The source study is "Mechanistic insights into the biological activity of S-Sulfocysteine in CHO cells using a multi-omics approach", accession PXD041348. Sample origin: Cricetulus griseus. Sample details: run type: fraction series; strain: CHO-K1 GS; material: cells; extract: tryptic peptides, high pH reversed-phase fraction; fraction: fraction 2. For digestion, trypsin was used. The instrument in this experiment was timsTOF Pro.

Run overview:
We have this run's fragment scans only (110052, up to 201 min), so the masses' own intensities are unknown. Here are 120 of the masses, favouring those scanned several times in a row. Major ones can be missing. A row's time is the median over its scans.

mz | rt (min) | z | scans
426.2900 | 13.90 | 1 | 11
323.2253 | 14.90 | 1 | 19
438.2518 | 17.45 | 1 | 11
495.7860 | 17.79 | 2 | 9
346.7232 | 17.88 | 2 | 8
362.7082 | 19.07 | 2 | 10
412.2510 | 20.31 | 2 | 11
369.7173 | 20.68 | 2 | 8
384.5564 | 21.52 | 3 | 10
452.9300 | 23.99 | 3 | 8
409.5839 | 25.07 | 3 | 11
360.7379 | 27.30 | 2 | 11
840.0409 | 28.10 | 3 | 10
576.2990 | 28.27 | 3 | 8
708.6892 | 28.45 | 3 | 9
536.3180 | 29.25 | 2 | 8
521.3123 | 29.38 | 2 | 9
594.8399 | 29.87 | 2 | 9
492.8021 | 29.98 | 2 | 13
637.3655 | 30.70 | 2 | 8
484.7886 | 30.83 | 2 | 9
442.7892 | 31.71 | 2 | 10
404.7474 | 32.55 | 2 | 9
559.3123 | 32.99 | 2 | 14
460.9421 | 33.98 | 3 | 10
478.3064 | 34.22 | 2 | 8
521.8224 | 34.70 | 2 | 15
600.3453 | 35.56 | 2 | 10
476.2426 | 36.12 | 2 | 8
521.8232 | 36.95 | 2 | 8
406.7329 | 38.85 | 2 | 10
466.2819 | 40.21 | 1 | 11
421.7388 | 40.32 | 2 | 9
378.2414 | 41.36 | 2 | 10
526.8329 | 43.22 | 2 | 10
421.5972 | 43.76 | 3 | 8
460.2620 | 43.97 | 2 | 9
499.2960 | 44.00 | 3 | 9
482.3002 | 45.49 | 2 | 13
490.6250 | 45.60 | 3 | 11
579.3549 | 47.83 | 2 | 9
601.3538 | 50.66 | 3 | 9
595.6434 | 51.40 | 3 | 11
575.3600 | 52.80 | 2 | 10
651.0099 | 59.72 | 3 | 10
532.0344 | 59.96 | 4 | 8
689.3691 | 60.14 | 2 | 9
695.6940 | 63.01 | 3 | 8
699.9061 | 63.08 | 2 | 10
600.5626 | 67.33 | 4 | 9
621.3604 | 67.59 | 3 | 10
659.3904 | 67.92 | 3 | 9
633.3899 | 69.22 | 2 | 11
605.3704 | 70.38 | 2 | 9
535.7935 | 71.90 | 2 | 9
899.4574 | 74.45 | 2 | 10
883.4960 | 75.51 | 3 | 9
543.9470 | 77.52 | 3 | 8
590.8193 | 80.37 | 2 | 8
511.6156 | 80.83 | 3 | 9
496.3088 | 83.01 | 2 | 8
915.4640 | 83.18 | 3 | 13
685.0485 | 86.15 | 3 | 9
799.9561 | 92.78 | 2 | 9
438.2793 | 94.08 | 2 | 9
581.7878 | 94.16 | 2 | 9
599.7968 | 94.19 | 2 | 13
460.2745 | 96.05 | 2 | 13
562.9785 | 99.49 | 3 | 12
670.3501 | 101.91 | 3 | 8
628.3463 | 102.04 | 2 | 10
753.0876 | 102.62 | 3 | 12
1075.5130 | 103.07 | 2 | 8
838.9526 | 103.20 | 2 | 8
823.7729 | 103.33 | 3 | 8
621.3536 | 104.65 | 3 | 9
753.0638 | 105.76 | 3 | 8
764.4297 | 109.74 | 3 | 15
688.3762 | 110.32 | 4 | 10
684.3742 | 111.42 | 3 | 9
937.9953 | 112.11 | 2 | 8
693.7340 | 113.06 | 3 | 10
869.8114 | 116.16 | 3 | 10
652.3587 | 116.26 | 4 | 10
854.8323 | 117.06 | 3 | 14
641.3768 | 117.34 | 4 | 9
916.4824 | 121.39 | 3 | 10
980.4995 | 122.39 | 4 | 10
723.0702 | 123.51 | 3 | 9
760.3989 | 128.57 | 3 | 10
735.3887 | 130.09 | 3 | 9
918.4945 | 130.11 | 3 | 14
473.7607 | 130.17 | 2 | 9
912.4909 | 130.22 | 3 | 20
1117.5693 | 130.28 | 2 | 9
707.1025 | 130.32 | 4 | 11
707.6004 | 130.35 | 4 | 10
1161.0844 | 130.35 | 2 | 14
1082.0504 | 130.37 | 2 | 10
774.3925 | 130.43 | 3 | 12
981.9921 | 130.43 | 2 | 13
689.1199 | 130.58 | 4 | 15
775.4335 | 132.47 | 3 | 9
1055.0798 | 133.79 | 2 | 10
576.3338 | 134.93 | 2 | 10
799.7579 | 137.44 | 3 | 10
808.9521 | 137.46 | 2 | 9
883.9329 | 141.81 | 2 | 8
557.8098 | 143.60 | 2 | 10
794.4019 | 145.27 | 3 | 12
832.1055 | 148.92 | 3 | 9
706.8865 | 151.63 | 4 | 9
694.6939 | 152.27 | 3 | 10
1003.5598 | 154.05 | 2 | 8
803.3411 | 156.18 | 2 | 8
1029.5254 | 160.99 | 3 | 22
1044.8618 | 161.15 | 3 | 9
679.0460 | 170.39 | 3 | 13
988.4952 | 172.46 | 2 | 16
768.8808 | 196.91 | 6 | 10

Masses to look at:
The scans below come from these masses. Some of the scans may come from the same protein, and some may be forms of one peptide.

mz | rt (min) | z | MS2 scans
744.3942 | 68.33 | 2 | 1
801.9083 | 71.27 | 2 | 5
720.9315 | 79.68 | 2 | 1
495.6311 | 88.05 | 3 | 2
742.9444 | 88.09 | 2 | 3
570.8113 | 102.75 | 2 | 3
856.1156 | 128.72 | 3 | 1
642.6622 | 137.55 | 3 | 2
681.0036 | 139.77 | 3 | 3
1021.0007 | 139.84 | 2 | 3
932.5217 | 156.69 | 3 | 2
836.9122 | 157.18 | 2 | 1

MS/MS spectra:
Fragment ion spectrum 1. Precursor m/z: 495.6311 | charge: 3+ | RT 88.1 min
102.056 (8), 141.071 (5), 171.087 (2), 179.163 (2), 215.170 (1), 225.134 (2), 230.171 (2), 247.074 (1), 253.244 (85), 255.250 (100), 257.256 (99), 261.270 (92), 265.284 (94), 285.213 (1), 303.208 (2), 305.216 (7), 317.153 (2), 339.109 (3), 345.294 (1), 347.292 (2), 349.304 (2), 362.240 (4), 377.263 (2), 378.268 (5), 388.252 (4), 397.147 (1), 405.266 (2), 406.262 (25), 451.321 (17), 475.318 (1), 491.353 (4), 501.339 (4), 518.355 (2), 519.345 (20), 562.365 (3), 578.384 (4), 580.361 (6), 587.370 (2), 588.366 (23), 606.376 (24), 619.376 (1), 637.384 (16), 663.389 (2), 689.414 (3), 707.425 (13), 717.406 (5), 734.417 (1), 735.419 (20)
Assignments:
* 451.321 = y1+ +K[TMTpro]
* 580.361 = y2+ +E
* 637.384 = y3+ +G
* 406.262 = b1+ +[TMTpro]-T
* 519.345 = b2+ +I
* 606.376 = b3+ +S
* 735.419 = b4+ +E
* 619.376 = y3-H2O+
* 501.339 = b2-H2O+
* 588.366 = b3-H2O+
* 717.406 = b4-H2O+
* 378.268 = a1+
* 491.353 = a2+
* 578.384 = a3+
* 707.425 = a4+
* 102.056 = imm(E)
* 305.216 = cleaved tag
Rank 1: [TMTpro]-TISELGEK[TMTpro]
Estimated confidence: 99%

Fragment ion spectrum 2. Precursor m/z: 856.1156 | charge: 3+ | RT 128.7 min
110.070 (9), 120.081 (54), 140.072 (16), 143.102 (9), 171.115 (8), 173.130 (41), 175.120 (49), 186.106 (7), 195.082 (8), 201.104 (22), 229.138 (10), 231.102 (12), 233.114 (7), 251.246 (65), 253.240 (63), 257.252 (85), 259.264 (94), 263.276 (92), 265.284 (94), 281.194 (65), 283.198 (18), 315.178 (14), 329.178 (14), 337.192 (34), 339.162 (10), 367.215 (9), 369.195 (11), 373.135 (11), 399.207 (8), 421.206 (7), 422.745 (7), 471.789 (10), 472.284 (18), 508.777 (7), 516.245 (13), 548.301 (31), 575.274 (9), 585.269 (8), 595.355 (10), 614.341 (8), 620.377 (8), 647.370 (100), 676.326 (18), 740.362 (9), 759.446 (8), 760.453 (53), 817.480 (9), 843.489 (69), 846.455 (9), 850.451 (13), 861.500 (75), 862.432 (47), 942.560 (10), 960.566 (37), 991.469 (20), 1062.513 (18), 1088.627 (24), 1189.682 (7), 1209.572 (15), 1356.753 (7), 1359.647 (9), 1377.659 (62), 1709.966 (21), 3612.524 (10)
Assignments:
* 175.120 = y1+ +R
* 575.274 = y5+
* 676.326 = y6+ +T
* 862.432 = y8+ +SV
* 991.469 = y9+ +E
* 1062.513 = y10+ +A
* 1209.572 = y11+ +F
* 1377.659 = y13+ +PA
* 548.301 = b2+ +[TMTpro]-NE
* 647.370 = b3+ +V
* 760.453 = b4+ +I
* 861.500 = b5+ +T
* 960.566 = b6+ +V
* 1088.627 = b7+ +Q
* 1189.682 = b8+ +T
* 186.106 = y3-H2O++
* 1359.647 = y13-H2O+
* 843.489 = b5-H2O+
* 942.560 = b6-H2O+
* 850.451 = parent-NH3+++
* 516.245 = internal PAFAE
* 120.081 = imm(F)
Rank 1: [TMTpro]-NEVITVQTPAFAESVTEGDVR
Estimated confidence: 99%

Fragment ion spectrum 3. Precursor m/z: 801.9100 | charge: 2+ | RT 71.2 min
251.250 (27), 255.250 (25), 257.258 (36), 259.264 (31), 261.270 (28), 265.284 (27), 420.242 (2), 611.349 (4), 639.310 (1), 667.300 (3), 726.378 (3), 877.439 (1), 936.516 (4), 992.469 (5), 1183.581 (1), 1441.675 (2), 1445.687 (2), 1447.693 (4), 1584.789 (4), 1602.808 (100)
Assignments:
* 611.349 = y2+ +C[Carbamidomethyl]K[TMTpro]
* 726.378 = y3+ +D
* 936.516 = y5+ +PL
* 1183.581 = y7+ +SC[Carbamidomethyl]
* 420.242 = b1+ +[TMTpro]-D
* 667.300 = b3+ +SC[Carbamidomethyl]
* 877.439 = b5+ +PL
* 992.469 = b6+ +D
* 639.310 = a3+
* 1602.808 = parent+
Rank 1: [TMTpro]-DSC[Carbamidomethyl]PLDC[Carbamidomethyl]K[TMTpro]
Estimated confidence: 90%

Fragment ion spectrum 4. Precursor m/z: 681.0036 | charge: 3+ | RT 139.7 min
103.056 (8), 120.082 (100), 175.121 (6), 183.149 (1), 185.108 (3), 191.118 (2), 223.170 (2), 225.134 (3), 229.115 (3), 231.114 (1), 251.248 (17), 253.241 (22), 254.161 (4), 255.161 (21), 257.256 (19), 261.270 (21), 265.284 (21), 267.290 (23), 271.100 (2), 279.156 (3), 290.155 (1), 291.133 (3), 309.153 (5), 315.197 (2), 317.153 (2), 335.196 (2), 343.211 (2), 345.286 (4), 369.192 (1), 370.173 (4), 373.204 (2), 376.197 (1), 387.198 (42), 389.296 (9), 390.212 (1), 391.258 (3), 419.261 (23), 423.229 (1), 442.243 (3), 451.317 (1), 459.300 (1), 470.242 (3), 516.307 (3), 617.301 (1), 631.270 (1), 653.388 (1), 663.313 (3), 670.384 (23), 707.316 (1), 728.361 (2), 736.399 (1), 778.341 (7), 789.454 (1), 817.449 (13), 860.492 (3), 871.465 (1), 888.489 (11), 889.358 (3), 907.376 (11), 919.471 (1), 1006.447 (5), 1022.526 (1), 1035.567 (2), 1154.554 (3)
Assignments:
* 387.198 = y3+ +PRD
* 631.270 = y5+ +ED
* 778.341 = y6+ +F
* 907.376 = y7+ +E
* 1006.447 = y8+ +V
* 419.261 = b1+ +[TMTpro]-N
* 516.307 = b2+ +P
* 670.384 = b4+ +PG
* 817.449 = b5+ +F
* 888.489 = b6+ +A
* 1035.567 = b7+ +F
* 369.192 = y3-H2O+
* 370.173 = y3-NH3+
* 889.358 = y7-H2O+
* 871.465 = b6-NH3+
* 391.258 = a1+
* 789.454 = a5+
* 860.492 = a6+
* 254.161 = internal PR
* 470.242 = internal PPGFA
* 120.082 = imm(F)
Rank 1: [TMTpro]-NPPGFAFVEFEDPRD
Estimated confidence: 99%

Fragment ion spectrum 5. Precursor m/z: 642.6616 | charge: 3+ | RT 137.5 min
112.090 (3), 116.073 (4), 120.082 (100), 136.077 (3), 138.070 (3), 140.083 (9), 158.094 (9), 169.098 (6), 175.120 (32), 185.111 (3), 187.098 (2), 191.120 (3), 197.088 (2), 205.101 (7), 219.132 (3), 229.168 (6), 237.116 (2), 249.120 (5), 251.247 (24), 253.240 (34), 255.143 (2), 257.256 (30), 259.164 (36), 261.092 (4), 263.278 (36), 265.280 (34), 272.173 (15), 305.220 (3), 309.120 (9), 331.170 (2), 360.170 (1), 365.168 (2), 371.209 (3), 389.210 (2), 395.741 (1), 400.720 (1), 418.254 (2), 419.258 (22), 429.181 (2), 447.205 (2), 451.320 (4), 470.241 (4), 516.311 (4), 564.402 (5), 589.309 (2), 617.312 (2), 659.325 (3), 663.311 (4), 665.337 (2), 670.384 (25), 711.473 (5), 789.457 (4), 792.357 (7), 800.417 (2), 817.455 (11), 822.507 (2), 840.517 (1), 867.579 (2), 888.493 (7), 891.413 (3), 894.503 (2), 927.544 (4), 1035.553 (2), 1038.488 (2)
Against scan 4, the neutral mass is about 115.03 Da lighter. Recurring here: that scan's b1+, b2+, b4+, b5+, b6+ and b7+. Shifted by that mass: that scan's y3+ to 272.173 (y2+ here), y6+ to 663.311 (y5+ here), y7+ to 792.357 (y6+ here), y8+ to 891.413 (y7+ here).
Assignments:
* 175.120 = y1+ +R
* 272.173 = y2+ +P
* 663.311 = y5+ +FED
* 792.357 = y6+ +E
* 891.413 = y7+ +V
* 1038.488 = y8+ +F
* 419.258 = b1+ +[TMTpro]-N
* 516.311 = b2+ +P
* 670.384 = b4+ +PG
* 817.455 = b5+ +F
* 888.493 = b6+ +A
* 1035.553 = b7+ +F
* 158.094 = y1-NH3+
* 255.143 = y2-NH3+
* 800.417 = b5-NH3+
* 789.457 = a5+
* 470.241 = internal PPGFA
* 617.312 = internal PPGFAF
* 120.082 = imm(F)
Rank 1: [TMTpro]-NPPGFAFVEFEDPR
Estimated confidence: 99%

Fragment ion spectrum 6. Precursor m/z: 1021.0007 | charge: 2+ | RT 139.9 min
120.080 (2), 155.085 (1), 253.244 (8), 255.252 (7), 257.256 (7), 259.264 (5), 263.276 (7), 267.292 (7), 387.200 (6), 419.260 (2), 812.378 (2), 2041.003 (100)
Assignments:
* 387.200 = y3+ +PRD
* 419.260 = b1+ +[TMTpro]-N
* 2041.003 = parent+
* 120.080 = imm(F)
Rank 1: [TMTpro]-NPPGFAFVEFEDPRD
Estimated confidence: 60%

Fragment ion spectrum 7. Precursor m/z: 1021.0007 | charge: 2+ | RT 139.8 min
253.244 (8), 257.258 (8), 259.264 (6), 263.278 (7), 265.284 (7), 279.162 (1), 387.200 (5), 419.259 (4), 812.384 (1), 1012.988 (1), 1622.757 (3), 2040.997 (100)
Assignments:
* 387.200 = y3+ +PRD
* 1622.757 = y14+
* 419.259 = b1+ +[TMTpro]-N
* 2040.997 = parent+
Rank 1: [TMTpro]-NPPGFAFVEFEDPRD
Estimated confidence: 60%

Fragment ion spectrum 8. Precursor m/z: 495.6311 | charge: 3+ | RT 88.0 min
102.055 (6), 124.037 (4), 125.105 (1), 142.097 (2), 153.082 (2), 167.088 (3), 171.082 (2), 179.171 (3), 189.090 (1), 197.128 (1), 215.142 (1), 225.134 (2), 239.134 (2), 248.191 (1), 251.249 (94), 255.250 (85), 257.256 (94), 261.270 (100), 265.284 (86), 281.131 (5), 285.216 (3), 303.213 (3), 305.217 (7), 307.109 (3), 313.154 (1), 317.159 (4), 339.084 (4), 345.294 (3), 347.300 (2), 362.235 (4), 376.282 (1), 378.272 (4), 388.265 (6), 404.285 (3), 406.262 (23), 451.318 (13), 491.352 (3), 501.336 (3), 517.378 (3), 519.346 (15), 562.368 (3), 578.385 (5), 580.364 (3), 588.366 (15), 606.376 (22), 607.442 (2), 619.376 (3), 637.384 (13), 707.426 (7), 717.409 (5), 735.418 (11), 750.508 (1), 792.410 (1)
Same precursor as scan 1 and at about the same time. Recurring here: that scan's b1+, b2+, b3+, b4+, y1+, y2+ and y3+.
Assignments:
* 451.318 = y1+ +K[TMTpro]
* 580.364 = y2+ +E
* 637.384 = y3+ +G
* 406.262 = b1+ +[TMTpro]-T
* 519.346 = b2+ +I
* 606.376 = b3+ +S
* 735.418 = b4+ +E
* 619.376 = y3-H2O+
* 501.336 = b2-H2O+
* 588.366 = b3-H2O+
* 717.409 = b4-H2O+
* 378.272 = a1+
* 491.352 = a2+
* 578.385 = a3+
* 707.426 = a4+
* 102.055 = imm(E)
* 305.217 = cleaved tag
Rank 1: [TMTpro]-TISELGEK[TMTpro]
Estimated confidence: 99%

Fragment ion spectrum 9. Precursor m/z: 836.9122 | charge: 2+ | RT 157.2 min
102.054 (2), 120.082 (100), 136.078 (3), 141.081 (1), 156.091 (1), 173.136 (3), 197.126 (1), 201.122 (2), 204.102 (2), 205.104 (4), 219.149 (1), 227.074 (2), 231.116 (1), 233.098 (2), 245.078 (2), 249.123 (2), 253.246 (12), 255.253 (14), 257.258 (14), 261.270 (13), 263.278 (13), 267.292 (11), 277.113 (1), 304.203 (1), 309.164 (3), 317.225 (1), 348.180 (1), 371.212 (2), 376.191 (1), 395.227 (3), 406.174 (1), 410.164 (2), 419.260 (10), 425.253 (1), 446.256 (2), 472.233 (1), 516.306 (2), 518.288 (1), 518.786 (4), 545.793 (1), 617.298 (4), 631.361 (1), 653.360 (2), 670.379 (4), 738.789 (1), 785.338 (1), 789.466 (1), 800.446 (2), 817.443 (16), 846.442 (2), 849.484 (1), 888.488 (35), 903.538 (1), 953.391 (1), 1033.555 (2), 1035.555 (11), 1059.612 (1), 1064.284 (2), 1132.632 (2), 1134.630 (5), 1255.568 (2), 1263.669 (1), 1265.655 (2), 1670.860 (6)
Compared with scan 5, the neutral mass is about 253.15 Da lighter. The peaks in common include that scan's b1+, b2+, b4+, b5+, b6+ and b7+. Shifted by that mass: that scan's y8+ to 785.338 (y6+ here).
Assignments:
* 785.338 = y6+
* 419.260 = b1+ +[TMTpro]-N
* 516.306 = b2+ +P
* 670.379 = b4+ +PG
* 817.443 = b5+ +F
* 888.488 = b6+ +A
* 1035.555 = b7+ +F
* 1134.630 = b8+ +V
* 1263.669 = b9+ +E
* 245.078 = y2-H2O+
* 653.360 = b4-NH3+
* 102.054 = imm(E)
* 120.082 = imm(F)
Rank 1: [TMTpro]-NPPGFAFVEFED
Estimated confidence: 99%

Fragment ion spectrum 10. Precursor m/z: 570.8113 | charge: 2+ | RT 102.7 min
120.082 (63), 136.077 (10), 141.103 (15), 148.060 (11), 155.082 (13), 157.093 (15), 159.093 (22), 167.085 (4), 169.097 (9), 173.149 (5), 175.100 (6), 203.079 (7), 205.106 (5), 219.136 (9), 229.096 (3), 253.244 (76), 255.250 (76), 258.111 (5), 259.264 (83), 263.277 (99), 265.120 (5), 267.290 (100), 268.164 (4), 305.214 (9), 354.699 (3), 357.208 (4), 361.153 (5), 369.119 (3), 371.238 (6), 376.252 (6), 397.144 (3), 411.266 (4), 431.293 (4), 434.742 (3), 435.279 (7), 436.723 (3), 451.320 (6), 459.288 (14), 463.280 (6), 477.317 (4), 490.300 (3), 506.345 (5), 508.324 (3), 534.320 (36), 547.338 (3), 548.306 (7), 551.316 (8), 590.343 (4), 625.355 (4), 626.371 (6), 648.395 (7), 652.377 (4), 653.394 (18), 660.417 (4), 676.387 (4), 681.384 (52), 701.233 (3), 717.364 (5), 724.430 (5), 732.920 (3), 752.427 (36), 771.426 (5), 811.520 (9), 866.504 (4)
Assignments:
* 148.060 = y1+ +E
* 376.252 = b1+ +[TMTpro]-A
* 463.280 = b2+ +S
* 534.320 = b3+ +A
* 681.384 = b4+ +F
* 752.427 = b5+ +A
* 258.111 = y2-H2O+
* 653.394 = a4+
* 724.430 = a5+
* 120.082 = imm(F)
* 305.214 = cleaved tag
Rank 1: [TMTpro]-ASAFALQE
Estimated confidence: 98%

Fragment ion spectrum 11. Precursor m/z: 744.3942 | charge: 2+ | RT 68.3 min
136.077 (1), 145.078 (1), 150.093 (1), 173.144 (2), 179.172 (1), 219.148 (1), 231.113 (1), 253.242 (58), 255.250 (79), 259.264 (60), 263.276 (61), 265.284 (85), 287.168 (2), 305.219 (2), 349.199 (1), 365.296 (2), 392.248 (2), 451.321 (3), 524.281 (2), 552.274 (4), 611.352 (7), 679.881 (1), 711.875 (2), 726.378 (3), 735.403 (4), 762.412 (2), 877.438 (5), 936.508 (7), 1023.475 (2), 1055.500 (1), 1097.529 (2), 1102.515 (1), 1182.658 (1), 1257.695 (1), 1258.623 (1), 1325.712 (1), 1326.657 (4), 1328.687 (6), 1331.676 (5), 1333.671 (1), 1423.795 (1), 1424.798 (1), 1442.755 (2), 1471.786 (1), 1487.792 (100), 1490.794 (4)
Compared with scan 3, the neutral mass is about 115.03 Da lighter. The peaks in common include scan 3's y2+, y3+ and y5+. Shifted by that mass: scan 3's b3+ to 552.274 (b2+ here), b5+ to 762.412 (b4+ here), b6+ to 877.438 (b5+ here).
Assignments:
* 451.321 = y1+ +K[TMTpro]
* 611.352 = y2+ +C[Carbamidomethyl]
* 726.378 = y3+ +D
* 936.508 = y5+ +PL
* 392.248 = b1+ +[TMTpro]-S
* 552.274 = b2+ +C[Carbamidomethyl]
* 762.412 = b4+ +PL
* 877.438 = b5+ +D
* 524.281 = a2+
* 735.403 = parent-H2O++
* 1487.792 = parent+
Rank 1: [TMTpro]-SC[Carbamidomethyl]PLDC[Carbamidomethyl]K[TMTpro]
Estimated confidence: 60%

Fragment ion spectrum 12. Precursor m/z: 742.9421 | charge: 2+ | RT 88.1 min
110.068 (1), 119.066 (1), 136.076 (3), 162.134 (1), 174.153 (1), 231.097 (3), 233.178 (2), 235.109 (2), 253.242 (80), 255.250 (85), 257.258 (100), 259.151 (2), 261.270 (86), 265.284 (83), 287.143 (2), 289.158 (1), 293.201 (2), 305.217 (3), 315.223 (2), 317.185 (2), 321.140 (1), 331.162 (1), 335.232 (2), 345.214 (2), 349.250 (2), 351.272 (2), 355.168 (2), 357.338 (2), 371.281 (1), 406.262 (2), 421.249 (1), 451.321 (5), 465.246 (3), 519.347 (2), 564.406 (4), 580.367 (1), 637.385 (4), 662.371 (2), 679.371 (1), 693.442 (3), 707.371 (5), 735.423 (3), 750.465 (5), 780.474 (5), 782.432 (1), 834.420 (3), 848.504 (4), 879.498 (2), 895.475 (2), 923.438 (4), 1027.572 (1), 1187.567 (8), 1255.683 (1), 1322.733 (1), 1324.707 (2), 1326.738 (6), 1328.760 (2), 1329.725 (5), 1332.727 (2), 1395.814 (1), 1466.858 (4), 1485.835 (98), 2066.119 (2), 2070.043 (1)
Same neutral mass as scan 1, at another charge and at about the same time. Recurring here: scan 1's b1+, b2+, b4+, y1+, y2+ and y3+.
Assignments:
* 451.321 = y1+ +K[TMTpro]
* 580.367 = y2+ +E
* 637.385 = y3+ +G
* 750.465 = y4+ +L
* 406.262 = b1+ +[TMTpro]-T
* 519.347 = b2+ +I
* 735.423 = b4+ +SE
* 848.504 = b5+ +L
* 305.217 = cleaved tag
Rank 1: [TMTpro]-TISELGEK[TMTpro]
Estimated confidence: 90%

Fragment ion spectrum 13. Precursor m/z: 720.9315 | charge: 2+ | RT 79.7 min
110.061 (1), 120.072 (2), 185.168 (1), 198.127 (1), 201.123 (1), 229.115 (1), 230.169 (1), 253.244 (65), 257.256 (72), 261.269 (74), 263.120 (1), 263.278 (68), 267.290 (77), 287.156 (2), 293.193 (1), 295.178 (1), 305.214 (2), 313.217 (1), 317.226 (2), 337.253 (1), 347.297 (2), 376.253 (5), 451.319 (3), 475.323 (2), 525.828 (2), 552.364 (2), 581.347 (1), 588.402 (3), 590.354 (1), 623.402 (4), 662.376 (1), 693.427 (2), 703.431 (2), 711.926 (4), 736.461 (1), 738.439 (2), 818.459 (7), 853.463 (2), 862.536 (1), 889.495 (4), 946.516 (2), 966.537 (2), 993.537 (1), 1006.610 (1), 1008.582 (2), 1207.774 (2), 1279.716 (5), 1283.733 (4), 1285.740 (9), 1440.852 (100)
Assignments:
* 451.319 = y1+ +K[TMTpro]
* 552.364 = y2+ +T
* 623.402 = y3+ +A
* 738.439 = y4+ +D
* 853.463 = y5+ +D
* 966.537 = y6+ +I
* 376.253 = b1+ +[TMTpro]-A
* 475.323 = b2+ +V
* 588.402 = b3+ +I
* 703.431 = b4+ +D
* 818.459 = b5+ +D
* 889.495 = b6+ +A
* 711.926 = parent-H2O++
* 1440.852 = parent+
* 305.214 = cleaved tag
Rank 1: [TMTpro]-AVIDDATK[TMTpro]
Estimated confidence: 90%

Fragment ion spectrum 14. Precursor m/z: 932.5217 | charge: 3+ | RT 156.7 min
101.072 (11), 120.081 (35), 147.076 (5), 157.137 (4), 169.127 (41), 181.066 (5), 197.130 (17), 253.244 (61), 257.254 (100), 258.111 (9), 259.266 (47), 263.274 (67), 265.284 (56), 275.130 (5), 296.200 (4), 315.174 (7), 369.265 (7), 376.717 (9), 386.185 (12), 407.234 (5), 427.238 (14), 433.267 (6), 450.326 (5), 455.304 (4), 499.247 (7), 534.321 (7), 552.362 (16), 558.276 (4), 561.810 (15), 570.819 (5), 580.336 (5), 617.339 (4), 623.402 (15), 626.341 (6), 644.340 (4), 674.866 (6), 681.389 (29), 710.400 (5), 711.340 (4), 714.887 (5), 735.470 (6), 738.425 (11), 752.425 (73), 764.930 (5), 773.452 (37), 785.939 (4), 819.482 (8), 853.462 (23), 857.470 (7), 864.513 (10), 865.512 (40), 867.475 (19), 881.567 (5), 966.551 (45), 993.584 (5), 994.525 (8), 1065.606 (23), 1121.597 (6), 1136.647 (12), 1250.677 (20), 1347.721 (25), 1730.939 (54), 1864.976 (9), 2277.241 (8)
Relative to scan 13, the neutral mass is about 1354.69 Da heavier. Recurring here: that scan's y2+, y3+, y4+, y5+ and y6+. Moved by the same mass: that scan's b1+ to 1730.939 (b14+ here).
Assignments:
* 552.362 = y2+ +TK[TMTpro]
* 623.402 = y3+ +A
* 738.425 = y4+ +D
* 853.462 = y5+ +D
* 427.238 = y5++
* 966.551 = y6+ +I
* 1065.606 = y7+ +V
* 1136.647 = y8+ +A
* 773.452 = y12++
* 534.321 = b3+ +[TMTpro]-ASA
* 681.389 = b4+ +F
* 752.425 = b5+ +A
* 865.512 = b6+ +L
* 993.584 = b7+ +Q
* 1250.677 = b9+ +EQ
* 1347.721 = b10+ +P
* 1730.939 = b14+
* 617.339 = y9-NH3++
* 764.930 = y12-NH3++
* 197.130 = internal PV
* 499.247 = internal LQEQ
* 101.072 = imm(Q)
* 120.081 = imm(F)
Rank 1: [TMTpro]-ASAFALQEQPVVNAVIDDATK[TMTpro]
Estimated confidence: 99%

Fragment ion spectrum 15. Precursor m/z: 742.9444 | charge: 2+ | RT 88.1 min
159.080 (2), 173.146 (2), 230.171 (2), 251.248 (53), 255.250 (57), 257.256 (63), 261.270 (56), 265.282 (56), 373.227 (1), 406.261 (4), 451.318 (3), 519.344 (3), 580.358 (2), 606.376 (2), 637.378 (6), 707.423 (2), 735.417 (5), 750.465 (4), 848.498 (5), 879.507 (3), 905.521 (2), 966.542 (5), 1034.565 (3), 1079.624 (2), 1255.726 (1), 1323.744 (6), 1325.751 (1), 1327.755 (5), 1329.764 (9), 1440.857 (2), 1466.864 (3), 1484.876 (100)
Same neutral mass as scan 1, at another charge and at about the same time. Shared peaks include that scan's b1+, b2+, b3+, b4+, y1+, y2+ and y3+.
Assignments:
* 451.318 = y1+ +K[TMTpro]
* 580.358 = y2+ +E
* 637.378 = y3+ +G
* 750.465 = y4+ +L
* 879.507 = y5+ +E
* 966.542 = y6+ +S
* 1079.624 = y7+ +I
* 406.261 = b1+ +[TMTpro]-T
* 519.344 = b2+ +I
* 606.376 = b3+ +S
* 735.417 = b4+ +E
* 848.498 = b5+ +L
* 905.521 = b6+ +G
* 1034.565 = b7+ +E
* 707.423 = a4+
* 1484.876 = parent+
Rank 1: [TMTpro]-TISELGEK[TMTpro]
Estimated confidence: 90%

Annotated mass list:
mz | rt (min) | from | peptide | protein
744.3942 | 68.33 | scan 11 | [TMTpro]-SC[Carbamidomethyl]PLDC[Carbamidomethyl]K[TMTpro] (uncertain) | Srsf3, if the peptide is right
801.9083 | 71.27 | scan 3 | [TMTpro]-DSC[Carbamidomethyl]PLDC[Carbamidomethyl]K[TMTpro] | Srsf3
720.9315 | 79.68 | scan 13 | [TMTpro]-AVIDDATK[TMTpro] | Dlst
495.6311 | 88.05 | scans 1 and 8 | [TMTpro]-TISELGEK[TMTpro] | Dlst
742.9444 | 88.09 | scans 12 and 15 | [TMTpro]-TISELGEK[TMTpro] | Dlst
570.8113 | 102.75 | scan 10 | [TMTpro]-ASAFALQE | Dlst
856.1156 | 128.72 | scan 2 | [TMTpro]-NEVITVQTPAFAESVTEGDVR | Dlst
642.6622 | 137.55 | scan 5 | [TMTpro]-NPPGFAFVEFEDPR | Srsf3
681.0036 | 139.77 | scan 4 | [TMTpro]-NPPGFAFVEFEDPRD | Srsf3
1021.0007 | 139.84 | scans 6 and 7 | [TMTpro]-NPPGFAFVEFEDPRD (uncertain) | Srsf3, if the peptide is right
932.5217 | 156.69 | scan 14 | [TMTpro]-ASAFALQEQPVVNAVIDDATK[TMTpro] | Dlst
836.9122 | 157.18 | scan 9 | [TMTpro]-NPPGFAFVEFED | Srsf3

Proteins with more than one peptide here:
- Scans 1, 2, 8, 10, 12, 13, 14 and 15: 5 peptides of Dihydrolipoyllysine-residue succinyltransferase component of 2-oxoglutarate dehydrogenase complex, mitochondrial (Dlst, A0A8C2MLZ6). These scans cover residues 69-89, 288-308 and 347-354 of its 454 residues.
- Scans 3, 4, 5 and 9: 4 peptides of Serine/arginine-rich splicing factor 3 (Srsf3, A0A8C2M7D2). These scans cover residues 4-11 and 44-58 of its 164 residues. Scans 6, 7 and 11 may belong here too.